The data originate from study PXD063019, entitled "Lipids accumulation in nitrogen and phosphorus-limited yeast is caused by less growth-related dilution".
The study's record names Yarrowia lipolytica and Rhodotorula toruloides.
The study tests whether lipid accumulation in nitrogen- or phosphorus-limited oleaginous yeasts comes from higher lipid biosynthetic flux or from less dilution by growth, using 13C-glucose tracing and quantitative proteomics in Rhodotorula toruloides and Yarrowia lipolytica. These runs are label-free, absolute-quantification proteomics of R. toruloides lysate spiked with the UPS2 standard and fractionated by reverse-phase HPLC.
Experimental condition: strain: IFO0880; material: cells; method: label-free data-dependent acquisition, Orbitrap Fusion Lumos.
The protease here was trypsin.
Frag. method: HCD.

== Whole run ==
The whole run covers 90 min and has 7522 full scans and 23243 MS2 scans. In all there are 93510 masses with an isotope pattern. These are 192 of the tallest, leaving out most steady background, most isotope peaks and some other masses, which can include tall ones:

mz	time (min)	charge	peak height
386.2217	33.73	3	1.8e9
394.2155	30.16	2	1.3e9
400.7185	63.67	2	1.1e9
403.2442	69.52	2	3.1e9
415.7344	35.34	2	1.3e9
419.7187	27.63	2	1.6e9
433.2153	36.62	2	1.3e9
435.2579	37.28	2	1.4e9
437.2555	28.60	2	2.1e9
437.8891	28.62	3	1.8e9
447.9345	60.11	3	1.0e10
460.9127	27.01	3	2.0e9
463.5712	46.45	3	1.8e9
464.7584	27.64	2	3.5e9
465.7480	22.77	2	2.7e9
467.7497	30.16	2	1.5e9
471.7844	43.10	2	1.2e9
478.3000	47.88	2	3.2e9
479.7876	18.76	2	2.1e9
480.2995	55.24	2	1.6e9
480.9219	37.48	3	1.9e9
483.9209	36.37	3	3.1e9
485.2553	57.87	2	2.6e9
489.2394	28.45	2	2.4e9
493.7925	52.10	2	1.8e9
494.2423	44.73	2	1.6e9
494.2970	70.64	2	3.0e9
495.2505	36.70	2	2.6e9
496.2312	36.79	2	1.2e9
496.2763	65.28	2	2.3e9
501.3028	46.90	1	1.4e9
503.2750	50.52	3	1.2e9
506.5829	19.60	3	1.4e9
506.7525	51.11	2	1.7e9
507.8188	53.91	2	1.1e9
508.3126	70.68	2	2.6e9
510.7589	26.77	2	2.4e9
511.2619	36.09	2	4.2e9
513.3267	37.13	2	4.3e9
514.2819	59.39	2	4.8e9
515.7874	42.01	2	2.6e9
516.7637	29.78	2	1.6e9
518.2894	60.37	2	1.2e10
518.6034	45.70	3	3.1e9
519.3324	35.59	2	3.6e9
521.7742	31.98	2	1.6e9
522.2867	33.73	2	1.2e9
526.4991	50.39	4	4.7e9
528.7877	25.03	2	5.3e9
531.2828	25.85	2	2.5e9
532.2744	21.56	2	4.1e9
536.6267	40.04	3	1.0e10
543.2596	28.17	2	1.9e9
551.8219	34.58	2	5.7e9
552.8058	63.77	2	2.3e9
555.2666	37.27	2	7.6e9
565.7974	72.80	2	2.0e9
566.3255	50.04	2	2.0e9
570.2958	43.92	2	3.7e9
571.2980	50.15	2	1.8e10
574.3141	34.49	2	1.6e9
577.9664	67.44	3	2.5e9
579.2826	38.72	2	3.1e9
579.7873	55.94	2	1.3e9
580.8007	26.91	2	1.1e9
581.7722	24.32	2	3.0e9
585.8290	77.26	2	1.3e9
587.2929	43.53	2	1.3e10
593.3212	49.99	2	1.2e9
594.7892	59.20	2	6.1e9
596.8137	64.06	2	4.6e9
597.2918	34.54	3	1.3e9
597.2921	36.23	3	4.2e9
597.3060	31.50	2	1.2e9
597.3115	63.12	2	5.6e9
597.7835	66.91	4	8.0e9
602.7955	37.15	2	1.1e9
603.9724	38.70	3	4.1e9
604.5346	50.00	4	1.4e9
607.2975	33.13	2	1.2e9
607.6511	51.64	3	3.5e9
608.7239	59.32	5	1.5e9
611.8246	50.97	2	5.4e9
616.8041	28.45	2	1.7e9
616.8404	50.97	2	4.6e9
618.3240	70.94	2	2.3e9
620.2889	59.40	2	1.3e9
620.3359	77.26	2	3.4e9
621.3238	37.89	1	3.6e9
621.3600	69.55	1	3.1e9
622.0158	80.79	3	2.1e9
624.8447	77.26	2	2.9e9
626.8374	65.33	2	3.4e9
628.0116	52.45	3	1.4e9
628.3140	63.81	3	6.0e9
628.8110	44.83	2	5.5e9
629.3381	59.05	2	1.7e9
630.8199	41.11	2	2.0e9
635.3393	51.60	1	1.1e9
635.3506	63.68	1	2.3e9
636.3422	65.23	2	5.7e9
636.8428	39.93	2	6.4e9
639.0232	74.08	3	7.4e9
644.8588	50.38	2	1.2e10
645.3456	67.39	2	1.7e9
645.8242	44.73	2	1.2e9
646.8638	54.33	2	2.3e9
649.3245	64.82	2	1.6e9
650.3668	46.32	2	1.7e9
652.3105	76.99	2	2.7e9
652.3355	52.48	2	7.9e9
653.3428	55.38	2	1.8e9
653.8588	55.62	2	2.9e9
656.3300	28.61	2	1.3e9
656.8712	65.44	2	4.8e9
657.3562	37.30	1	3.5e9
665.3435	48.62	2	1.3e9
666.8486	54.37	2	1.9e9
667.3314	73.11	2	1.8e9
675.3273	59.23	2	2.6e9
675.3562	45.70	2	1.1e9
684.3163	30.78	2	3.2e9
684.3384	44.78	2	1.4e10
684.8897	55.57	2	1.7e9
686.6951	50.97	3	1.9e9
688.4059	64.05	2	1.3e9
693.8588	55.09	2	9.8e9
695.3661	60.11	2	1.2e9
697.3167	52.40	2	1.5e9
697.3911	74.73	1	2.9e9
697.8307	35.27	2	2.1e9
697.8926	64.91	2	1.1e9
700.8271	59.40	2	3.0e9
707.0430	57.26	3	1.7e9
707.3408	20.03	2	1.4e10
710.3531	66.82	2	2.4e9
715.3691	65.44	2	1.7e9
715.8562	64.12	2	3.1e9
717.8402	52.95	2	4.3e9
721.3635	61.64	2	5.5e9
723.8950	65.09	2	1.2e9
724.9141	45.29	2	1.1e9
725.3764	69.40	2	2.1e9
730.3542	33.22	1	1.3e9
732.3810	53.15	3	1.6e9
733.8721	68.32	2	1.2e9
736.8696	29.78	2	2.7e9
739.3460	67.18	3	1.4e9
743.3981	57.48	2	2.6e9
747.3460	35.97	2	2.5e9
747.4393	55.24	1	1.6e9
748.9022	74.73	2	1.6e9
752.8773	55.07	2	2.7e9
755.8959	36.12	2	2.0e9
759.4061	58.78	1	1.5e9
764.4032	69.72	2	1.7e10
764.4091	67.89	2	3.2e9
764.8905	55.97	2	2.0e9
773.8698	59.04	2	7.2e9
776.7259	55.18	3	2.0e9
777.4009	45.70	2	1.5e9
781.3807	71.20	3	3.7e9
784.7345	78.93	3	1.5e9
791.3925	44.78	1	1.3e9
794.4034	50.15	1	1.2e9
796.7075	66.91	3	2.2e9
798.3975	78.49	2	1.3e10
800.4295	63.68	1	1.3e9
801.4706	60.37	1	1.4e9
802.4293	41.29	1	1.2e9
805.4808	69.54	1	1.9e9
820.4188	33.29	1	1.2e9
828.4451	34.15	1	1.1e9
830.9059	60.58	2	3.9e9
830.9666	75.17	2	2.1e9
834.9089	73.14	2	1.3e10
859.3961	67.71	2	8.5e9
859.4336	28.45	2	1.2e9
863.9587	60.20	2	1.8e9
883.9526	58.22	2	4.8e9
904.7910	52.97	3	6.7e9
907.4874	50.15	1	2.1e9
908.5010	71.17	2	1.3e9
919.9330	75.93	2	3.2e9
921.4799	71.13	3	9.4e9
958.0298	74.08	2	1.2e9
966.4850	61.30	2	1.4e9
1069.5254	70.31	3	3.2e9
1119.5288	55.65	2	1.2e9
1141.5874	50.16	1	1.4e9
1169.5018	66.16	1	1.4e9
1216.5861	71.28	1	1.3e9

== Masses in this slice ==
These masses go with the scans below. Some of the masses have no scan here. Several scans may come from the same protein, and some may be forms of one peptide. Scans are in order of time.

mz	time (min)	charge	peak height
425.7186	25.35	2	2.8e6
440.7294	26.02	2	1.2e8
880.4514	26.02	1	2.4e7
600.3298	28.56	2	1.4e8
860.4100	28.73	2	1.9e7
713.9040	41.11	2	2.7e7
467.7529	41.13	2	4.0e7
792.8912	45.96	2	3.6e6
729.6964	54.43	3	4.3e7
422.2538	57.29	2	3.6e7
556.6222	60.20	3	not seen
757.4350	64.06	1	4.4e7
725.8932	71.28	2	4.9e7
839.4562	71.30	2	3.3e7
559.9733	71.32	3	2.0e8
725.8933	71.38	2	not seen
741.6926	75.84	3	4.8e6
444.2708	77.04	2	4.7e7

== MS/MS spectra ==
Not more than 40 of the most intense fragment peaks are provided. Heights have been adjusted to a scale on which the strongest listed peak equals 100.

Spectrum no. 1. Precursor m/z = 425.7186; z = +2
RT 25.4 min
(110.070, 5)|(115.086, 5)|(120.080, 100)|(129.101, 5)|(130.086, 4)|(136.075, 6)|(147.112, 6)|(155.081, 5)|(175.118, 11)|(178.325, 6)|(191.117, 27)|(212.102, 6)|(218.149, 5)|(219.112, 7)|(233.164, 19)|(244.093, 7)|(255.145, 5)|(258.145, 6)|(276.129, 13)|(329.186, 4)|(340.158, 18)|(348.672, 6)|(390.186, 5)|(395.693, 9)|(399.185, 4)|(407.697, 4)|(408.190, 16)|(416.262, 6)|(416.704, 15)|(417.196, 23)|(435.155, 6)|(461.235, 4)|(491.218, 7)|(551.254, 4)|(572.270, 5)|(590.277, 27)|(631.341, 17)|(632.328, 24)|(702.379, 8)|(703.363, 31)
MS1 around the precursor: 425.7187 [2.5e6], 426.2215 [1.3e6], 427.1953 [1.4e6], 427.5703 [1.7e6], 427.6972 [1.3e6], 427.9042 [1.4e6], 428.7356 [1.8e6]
Likeliest peptide: FLDDVNK, 0.60
From: NAD(P)H-hydrate epimerase (YALI0B23122g, Q6CDL0, Yarrowia lipolytica), if the peptide is right
Fragment annotation:
147.112  y1
703.363  y6
491.218  b4
590.277  b5
129.101  y1-18
130.086  y1-17
572.270  b5-18
233.164  a2
120.080  imm(F)

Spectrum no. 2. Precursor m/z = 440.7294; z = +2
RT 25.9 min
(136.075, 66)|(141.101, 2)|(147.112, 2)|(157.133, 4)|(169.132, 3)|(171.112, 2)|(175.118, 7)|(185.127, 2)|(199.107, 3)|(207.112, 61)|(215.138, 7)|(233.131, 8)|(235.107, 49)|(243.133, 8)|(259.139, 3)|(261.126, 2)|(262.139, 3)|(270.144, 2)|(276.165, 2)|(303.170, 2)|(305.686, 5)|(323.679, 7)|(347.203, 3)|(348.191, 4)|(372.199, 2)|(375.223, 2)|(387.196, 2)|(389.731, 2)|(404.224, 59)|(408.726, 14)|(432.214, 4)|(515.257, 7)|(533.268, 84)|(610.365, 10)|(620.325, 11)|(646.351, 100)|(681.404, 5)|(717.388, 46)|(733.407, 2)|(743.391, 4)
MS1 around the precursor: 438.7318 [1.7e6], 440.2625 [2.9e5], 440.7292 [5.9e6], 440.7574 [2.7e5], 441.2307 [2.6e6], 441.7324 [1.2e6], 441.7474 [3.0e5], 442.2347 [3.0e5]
Likeliest peptide: YAIEGATR, 0.99
From: Pre-rRNA-processing protein PNO1 (FGENESH: predicted gene_6.240, A0A0K3CFV9)
Fragment annotation:
175.118  y1
276.165  y2
347.203  y3
404.224  y4
533.268  y5
646.351  y6
323.679  y6^2
717.388  y7
235.107  b2
348.191  b3
259.139  y2-17
387.196  y4-17
515.257  y5-18
207.112  a2
432.214  parent-17^2
157.133  internal AI-28
185.127  internal AI
215.138  internal IE-28
243.133  internal IE
136.075  imm(Y)

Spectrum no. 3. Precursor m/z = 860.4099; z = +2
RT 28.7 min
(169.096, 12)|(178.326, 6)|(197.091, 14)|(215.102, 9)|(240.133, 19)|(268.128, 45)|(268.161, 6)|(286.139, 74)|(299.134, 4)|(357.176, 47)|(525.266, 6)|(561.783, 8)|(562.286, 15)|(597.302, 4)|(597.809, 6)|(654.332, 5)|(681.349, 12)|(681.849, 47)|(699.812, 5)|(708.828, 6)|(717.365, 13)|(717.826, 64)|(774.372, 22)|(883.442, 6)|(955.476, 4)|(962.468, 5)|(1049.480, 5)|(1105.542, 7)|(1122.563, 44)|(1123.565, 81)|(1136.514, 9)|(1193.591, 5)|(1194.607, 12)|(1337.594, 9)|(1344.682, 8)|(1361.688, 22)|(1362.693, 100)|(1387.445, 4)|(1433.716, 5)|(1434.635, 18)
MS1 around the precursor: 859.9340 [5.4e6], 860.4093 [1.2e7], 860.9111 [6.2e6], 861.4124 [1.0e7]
Likeliest peptide: ATLPGGSSSTSPSGAASER, 0.90
From: THO complex subunit 2 (FGENESH: predicted gene_6.356, A0A0K3CF41)
Fragment annotation:
774.372  y8
1049.480  y11
1136.514  y12
1337.594  y15
1434.635  y16
717.826  y16^2
708.828  y16-18^2
268.161  b3-18

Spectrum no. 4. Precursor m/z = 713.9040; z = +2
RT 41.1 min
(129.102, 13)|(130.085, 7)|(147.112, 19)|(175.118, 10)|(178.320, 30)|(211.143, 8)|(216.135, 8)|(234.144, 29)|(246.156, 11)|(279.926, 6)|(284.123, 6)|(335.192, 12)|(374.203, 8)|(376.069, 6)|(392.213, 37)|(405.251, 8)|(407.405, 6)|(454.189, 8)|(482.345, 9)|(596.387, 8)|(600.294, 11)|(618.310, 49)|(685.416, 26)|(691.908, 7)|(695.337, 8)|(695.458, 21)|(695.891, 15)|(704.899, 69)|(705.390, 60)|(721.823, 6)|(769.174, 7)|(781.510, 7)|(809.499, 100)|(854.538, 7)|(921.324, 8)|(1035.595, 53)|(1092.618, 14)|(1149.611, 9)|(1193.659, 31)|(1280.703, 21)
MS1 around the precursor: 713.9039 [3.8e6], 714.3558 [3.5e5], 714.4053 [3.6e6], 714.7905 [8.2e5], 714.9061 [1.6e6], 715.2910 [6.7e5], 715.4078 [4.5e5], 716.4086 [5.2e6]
Likeliest peptide: RLLVNVNPEGTSK, 0.99
From: glucan 1,4-alpha-glucosidase (AAT19DRAFT_14743, A0A2T0A8P9)
Fragment annotation:
147.112  y1
234.144  y2
335.192  y3
392.213  y4
618.310  y6
482.345  b4
596.387  b5
695.458  b6
809.499  b7
405.251  b7^2
1035.595  b9
1092.618  b10
1193.659  b11
1280.703  b12
129.102  y1-18
130.085  y1-17
216.135  y2-18
374.203  y4-18
600.294  y6-18
704.899  parent-18^2
705.390  parent-17^2
284.123  internal PEG

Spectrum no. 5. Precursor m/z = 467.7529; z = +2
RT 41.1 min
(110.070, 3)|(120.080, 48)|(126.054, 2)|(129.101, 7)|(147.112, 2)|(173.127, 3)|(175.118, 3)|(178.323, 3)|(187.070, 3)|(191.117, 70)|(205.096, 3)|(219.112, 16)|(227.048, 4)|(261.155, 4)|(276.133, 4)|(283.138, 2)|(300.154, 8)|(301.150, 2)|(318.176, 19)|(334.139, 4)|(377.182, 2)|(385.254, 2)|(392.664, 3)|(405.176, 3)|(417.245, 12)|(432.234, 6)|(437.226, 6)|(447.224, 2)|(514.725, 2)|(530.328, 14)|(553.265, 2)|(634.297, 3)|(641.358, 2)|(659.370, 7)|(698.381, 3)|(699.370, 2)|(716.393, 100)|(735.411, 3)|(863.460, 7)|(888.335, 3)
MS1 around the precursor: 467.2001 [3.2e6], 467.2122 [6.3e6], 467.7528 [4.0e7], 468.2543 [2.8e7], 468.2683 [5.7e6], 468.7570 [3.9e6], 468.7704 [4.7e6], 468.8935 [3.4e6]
Likeliest peptide: AFGELVGNK, 0.99
From: Beta-lactamase/transpeptidase-like protein (AAT19DRAFT_13295, A0A2T0AE53)
Fragment annotation:
147.112  y1
261.155  y2
318.176  y3
417.245  y4
530.328  y5
659.370  y6
716.393  y7
863.460  y8
432.234  y8^2
219.112  b2
276.133  b3
405.176  b4
129.101  y1-18
301.150  y3-17
641.358  y6-18
698.381  y7-18
699.370  y7-17
191.117  a2
377.182  a4
187.070  internal GE
205.096  internal FG
300.154  internal GEL
334.139  internal FGE
447.224  internal FGEL
120.080  imm(F)

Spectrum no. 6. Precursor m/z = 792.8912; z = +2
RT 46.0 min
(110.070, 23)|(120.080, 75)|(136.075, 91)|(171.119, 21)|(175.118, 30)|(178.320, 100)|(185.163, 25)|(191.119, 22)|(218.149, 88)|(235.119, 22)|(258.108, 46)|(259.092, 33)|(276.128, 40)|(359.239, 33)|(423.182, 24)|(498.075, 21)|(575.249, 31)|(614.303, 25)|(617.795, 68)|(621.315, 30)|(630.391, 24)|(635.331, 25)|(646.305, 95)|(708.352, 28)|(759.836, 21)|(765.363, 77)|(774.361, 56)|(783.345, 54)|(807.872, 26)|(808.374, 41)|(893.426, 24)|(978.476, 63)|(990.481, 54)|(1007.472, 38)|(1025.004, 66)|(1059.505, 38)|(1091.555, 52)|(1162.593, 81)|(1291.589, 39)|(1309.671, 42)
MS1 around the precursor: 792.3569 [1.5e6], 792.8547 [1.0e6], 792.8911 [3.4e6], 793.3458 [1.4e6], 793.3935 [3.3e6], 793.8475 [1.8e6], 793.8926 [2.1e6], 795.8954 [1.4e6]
Likeliest peptide: no reliable match

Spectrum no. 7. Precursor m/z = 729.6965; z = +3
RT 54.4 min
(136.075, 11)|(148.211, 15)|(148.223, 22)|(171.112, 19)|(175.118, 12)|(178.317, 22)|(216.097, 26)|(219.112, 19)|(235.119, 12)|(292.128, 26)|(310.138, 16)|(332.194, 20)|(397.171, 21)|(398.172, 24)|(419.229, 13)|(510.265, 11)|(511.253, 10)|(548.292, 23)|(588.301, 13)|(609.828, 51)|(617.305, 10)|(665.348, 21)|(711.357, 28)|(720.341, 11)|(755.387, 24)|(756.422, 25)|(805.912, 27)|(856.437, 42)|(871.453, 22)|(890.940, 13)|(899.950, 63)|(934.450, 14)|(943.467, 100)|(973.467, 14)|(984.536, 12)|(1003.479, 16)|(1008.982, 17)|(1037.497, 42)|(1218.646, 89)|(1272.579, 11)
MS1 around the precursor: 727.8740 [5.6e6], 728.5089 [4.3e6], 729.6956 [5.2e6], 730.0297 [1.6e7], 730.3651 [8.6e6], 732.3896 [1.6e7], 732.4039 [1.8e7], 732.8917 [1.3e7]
Likeliest peptide: LGMSSTTYQPHLDGPEVQVK, 0.99
From: Beta-lactamase/transpeptidase-like protein (AAT19DRAFT_13295, A0A2T0AE53)
Fragment annotation:
756.422  y7
871.453  y8
984.536  y9
1218.646  y11
609.828  y11^2
755.387  y13^2
805.912  y14^2
856.437  y15^2
899.950  y16^2
943.467  y17^2
1008.982  y18^2
1037.497  y19^2
171.112  b2
665.348  y12-17^2
890.940  y16-18^2
235.119  internal PH
292.128  internal YQ
617.305  internal PHLDGP
136.075  imm(Y)

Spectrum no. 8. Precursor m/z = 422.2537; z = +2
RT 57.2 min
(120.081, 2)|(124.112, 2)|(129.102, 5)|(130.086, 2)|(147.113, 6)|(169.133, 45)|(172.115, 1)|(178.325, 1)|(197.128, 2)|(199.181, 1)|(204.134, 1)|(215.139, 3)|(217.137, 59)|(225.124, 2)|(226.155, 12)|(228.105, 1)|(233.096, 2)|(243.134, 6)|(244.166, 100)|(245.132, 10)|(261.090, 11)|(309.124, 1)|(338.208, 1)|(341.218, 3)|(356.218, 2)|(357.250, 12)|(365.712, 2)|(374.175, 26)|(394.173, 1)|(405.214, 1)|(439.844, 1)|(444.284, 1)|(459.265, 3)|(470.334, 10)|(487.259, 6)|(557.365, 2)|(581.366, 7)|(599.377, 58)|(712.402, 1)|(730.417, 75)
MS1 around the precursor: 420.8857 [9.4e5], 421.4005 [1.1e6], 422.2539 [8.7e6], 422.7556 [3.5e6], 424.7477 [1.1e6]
Likeliest peptide: IMELLPK, 0.99
From: Armadillo-type fold (AAT19DRAFT_13860, A0A2T0AA13)
Fragment annotation:
147.113  y1
244.166  y2
357.250  y3
470.334  y4
599.377  y5
730.417  y6
365.712  y6^2
245.132  b2
374.175  b3
487.259  b4
129.102  y1-18
130.086  y1-17
226.155  y2-18
581.366  y5-18
712.402  y6-18
217.137  a2
459.265  a4
215.139  internal EL-28
225.124  internal EL-18
233.096  internal ME-28
243.134  internal EL
261.090  internal ME
338.208  internal ELL-18
356.218  internal ELL

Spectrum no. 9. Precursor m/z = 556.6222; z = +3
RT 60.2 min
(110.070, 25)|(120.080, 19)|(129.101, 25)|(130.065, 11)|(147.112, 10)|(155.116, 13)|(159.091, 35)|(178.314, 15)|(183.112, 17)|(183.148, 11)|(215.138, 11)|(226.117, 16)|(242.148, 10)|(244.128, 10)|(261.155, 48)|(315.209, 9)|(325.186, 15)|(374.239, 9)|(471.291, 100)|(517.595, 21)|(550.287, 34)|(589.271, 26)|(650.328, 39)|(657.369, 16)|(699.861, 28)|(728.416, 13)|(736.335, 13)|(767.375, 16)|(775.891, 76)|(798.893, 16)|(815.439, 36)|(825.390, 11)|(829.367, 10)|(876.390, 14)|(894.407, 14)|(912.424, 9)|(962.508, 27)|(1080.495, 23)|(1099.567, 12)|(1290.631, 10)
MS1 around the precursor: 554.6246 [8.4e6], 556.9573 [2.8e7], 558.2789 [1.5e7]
Likeliest peptide: unassigned

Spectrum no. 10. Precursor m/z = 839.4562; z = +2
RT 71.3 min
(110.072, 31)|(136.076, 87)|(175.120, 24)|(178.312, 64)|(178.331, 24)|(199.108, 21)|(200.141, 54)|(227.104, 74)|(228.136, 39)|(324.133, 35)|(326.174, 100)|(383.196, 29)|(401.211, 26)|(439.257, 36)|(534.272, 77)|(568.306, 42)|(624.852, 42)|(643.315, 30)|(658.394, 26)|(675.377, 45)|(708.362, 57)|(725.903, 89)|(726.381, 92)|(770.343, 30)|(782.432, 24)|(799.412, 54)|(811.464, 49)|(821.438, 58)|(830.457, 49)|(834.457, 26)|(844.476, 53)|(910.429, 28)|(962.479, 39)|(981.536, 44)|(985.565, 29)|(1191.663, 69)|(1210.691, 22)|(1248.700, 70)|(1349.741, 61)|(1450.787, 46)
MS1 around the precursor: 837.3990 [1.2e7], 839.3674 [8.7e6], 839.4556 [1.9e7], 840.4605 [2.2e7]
Likeliest peptide: NLTTGPLHWELLQR, 0.99
From: FGENESH: predicted gene_6.393 protein (FGENESH: predicted gene_6.393, A0A0K3CGF0)
Fragment annotation:
175.120  y1
658.394  y5
844.476  y6
981.536  y7
1191.663  y9
1248.700  y10
624.852  y10^2
1349.741  y11
675.377  y11^2
1450.787  y12
725.903  y12^2
782.432  y13^2
228.136  b2
834.457  b8
200.141  a2
830.457  parent-18^2
110.072  imm(H)

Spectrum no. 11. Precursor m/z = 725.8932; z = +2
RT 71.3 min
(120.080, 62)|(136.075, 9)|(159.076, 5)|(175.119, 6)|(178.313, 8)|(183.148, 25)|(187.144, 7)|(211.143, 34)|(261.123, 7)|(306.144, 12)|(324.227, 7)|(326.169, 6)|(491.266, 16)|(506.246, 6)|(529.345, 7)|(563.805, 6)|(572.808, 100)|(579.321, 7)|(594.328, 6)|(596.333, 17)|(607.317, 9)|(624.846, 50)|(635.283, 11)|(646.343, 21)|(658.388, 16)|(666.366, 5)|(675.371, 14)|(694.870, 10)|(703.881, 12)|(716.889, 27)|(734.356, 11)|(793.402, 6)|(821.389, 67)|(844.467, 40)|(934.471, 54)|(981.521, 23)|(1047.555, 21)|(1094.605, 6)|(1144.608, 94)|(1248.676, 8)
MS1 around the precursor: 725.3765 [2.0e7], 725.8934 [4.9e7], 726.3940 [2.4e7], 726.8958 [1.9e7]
Compared with scan 10, this peptide measures about 227.13 Da lighter. The two peak together, so the shorter may have broken off the longer in the ion source. The peaks in common include scan 10's y1, y5, y6, y7, y10, y10^2 and y11^2. Moved by the same mass: that scan's b8 to 607.317 (b6 here).
Likeliest peptide: TTGPLHWELLQR, 0.99
From: FGENESH: predicted gene_6.393 protein (FGENESH: predicted gene_6.393, A0A0K3CGF0)
Fragment annotation:
175.119  y1
529.345  y4
658.388  y5
844.467  y6
981.521  y7
491.266  y7^2
1094.605  y8
596.333  y9^2
1248.676  y10
624.846  y10^2
675.371  y11^2
607.317  b6
793.402  b7
666.366  y11-18^2
579.321  a6
716.889  parent-18^2

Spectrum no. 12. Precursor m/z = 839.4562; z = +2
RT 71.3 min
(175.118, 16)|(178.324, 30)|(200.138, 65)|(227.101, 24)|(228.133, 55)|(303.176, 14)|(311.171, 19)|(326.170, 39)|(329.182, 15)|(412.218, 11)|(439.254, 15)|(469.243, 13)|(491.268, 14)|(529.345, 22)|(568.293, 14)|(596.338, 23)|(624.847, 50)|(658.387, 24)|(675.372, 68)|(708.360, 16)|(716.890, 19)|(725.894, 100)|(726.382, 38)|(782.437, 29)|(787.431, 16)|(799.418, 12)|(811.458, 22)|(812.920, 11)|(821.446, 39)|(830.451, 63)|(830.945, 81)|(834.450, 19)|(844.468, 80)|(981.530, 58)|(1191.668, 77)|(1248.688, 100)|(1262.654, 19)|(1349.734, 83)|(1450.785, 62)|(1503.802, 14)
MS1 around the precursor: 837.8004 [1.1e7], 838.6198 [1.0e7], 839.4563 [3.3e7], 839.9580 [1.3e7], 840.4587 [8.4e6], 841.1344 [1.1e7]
The same precursor as scan 10 and at about the same time. Shared peaks include that scan's y9, y10, y10^2, y11, y11^2, y12, y12^2 and y13^2.
Likeliest peptide: NLTTGPLHWELLQR, 0.99
From: FGENESH: predicted gene_6.393 protein (FGENESH: predicted gene_6.393, A0A0K3CGF0)
Fragment annotation:
175.118  y1
303.176  y2
529.345  y4
658.387  y5
844.468  y6
981.530  y7
491.268  y7^2
1191.668  y9
596.338  y9^2
1248.688  y10
624.847  y10^2
1349.734  y11
675.372  y11^2
1450.785  y12
725.894  y12^2
782.437  y13^2
228.133  b2
329.182  b3
834.450  b8
1262.654  b11
1503.802  b13
716.890  y12-18^2
311.171  b3-18
412.218  b4-18
469.243  b5-18
200.138  a2
830.451  parent-18^2
830.945  parent-17^2

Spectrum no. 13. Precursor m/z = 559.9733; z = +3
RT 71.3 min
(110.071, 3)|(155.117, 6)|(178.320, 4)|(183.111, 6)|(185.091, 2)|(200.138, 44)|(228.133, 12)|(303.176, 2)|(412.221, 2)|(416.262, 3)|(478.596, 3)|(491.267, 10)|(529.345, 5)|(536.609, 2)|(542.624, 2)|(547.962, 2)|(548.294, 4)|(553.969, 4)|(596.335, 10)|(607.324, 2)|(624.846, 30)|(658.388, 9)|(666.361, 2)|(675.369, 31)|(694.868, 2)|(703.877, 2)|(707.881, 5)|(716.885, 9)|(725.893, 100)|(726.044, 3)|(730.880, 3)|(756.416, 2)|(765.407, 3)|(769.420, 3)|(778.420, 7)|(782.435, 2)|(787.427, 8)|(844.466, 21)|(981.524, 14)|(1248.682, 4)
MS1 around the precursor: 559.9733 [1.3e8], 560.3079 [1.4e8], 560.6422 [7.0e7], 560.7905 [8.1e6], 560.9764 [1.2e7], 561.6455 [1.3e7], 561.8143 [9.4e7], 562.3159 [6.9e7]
Same neutral mass as scan 10, at another charge and at about the same time. The peaks in common include that scan's y5, y6, y7, y10, y10^2, y11^2, y12^2 and y13^2.
Likeliest peptide: NLTTGPLHWELLQR, 0.99
From: FGENESH: predicted gene_6.393 protein (FGENESH: predicted gene_6.393, A0A0K3CGF0)
Fragment annotation:
303.176  y2
416.262  y3
529.345  y4
658.388  y5
844.466  y6
981.524  y7
491.267  y7^2
596.335  y9^2
1248.682  y10
624.846  y10^2
675.369  y11^2
725.893  y12^2
782.435  y13^2
228.133  b2
666.361  y11-18^2
716.885  y12-18^2
412.221  b4-18
200.138  a2
553.969  parent-18^3
110.071  imm(H)

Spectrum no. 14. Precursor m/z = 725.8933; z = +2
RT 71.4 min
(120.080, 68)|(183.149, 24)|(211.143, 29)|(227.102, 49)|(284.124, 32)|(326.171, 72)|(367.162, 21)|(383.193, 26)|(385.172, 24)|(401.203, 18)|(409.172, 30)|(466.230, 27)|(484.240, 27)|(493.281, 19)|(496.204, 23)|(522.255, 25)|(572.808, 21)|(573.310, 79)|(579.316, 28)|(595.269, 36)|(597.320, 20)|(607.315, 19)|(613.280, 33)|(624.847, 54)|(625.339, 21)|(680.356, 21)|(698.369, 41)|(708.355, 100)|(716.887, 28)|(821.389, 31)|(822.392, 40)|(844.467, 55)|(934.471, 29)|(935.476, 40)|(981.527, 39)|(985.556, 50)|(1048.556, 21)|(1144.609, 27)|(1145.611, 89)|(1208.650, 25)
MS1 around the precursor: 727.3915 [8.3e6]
Same precursor as scan 11 and at about the same time. Recurring here: scan 11's b6, y6, y7 and y10^2.
Likeliest peptide: TTGPLHWELLQR, 0.70
From: FGENESH: predicted gene_6.393 protein (FGENESH: predicted gene_6.393, A0A0K3CGF0), if the peptide is right
Fragment annotation:
844.467  y6
981.527  y7
624.847  y10^2
607.315  b6
716.887  parent-18^2

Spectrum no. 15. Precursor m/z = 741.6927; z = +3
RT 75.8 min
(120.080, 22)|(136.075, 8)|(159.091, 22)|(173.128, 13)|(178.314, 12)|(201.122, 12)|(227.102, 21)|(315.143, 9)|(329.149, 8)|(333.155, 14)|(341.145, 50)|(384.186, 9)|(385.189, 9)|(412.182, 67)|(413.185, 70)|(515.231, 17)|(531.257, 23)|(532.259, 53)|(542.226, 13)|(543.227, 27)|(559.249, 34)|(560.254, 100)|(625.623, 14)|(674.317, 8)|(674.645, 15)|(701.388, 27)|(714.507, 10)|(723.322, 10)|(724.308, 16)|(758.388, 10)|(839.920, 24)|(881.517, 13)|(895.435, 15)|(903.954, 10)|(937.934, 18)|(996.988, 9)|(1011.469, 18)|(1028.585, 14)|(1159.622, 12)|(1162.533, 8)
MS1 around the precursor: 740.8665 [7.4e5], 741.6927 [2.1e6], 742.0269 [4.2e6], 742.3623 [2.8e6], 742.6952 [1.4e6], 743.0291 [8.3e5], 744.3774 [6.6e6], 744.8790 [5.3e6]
Likeliest peptide: ETWQYNNQMFATAAHLVAK, 0.90
From: Beta-lactamase/transpeptidase-like protein (AAT19DRAFT_13295, A0A2T0AE53)
Fragment annotation:
881.517  y9
1028.585  y10
1159.622  y11
758.388  y14^2
839.920  y15^2
903.954  y16^2
996.988  y17^2
201.122  y2-17
895.435  y16-17^2
120.080  imm(F)
136.075  imm(Y)
159.091  imm(W)

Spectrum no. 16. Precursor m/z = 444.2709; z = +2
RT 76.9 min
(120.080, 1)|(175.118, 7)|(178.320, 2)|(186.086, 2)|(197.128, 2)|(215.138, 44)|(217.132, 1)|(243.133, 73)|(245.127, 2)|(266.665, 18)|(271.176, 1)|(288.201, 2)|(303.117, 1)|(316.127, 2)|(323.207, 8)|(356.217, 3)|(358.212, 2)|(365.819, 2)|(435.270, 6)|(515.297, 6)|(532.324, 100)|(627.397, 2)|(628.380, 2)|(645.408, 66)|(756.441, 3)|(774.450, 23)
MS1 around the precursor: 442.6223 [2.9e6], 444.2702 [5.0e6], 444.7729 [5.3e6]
Likeliest peptide: LELPFIR, 0.75 / LEIPFLR, 0.20
Leucine and isoleucine cannot be told apart here.
From: THO complex subunit 2 (FGENESH: predicted gene_6.356, A0A0K3CF41)
Fragment annotation, assuming the first:
175.118  y1
288.201  y2
435.270  y3
532.324  y4
266.665  y4^2
645.408  y5
323.207  y5^2
774.450  y6
243.133  b2
356.217  b3
271.176  y2-17
515.297  y4-17
628.380  y5-17
756.441  y6-18
215.138  a2
217.132  internal PF-28
245.127  internal PF
358.212  internal LPF
120.080  imm(F)

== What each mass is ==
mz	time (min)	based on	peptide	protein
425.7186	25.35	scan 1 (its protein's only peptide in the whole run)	FLDDVNK (uncertain)	YALI0B23122g, if the peptide is right (rests on one peptide)
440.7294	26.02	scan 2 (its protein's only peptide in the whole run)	YAIEGATR	Pre-rRNA-processing protein PNO1 (A0A0K3CFV9) (rests on one peptide)
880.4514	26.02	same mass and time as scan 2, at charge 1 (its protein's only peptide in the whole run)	YAIEGATR	Pre-rRNA-processing protein PNO1 (A0A0K3CFV9) (rests on one peptide)
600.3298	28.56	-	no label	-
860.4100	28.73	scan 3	ATLPGGSSSTSPSGAASER	THO complex subunit 2 (A0A0K3CF41)
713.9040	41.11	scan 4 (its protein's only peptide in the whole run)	RLLVNVNPEGTSK	glucan 1,4-alpha-glucosidase (A0A2T0A8P9) (rests on one peptide)
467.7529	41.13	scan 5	AFGELVGNK	Beta-lactamase/transpeptidase-like protein (A0A2T0AE53)
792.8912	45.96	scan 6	no label	-
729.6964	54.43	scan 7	LGMSSTTYQPHLDGPEVQVK	Beta-lactamase/transpeptidase-like protein (A0A2T0AE53)
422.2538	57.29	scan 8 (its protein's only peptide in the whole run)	IMELLPK	Armadillo-type fold (A0A2T0AA13) (rests on one peptide)
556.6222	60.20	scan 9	no label	-
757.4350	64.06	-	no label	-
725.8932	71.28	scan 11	TTGPLHWELLQR	FGENESH: predicted gene_6.393 protein (A0A0K3CGF0)
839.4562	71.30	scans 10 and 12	NLTTGPLHWELLQR	FGENESH: predicted gene_6.393 protein (A0A0K3CGF0)
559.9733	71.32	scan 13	NLTTGPLHWELLQR	FGENESH: predicted gene_6.393 protein (A0A0K3CGF0)
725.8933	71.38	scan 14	TTGPLHWELLQR (uncertain)	FGENESH: predicted gene_6.393 protein (A0A0K3CGF0), if the peptide is right
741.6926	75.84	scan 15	ETWQYNNQMFATAAHLVAK	Beta-lactamase/transpeptidase-like protein (A0A2T0AE53)
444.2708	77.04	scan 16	LELPFIR (I or L uncertain)	THO complex subunit 2 (A0A0K3CF41)

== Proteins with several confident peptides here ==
- Scans 3 and 16: 2 peptides of THO complex subunit 2 (FGENESH: predicted gene_6.356, A0A0K3CF41). These scans cover residues 200-206 and 1873-1891 of its 1998 residues.
- Scans 5, 7 and 15: 3 peptides of Beta-lactamase/transpeptidase-like protein (AAT19DRAFT_13295, A0A2T0AE53). These scans cover residues 178-196, 214-233 and 392-400 of its 586 residues.
- Scans 10, 11, 12 and 13: 2 peptides of FGENESH: predicted gene_6.393 protein (FGENESH: predicted gene_6.393, A0A0K3CGF0). These scans cover residues 213-226 of its 309 residues. Scan 14 may belong here too.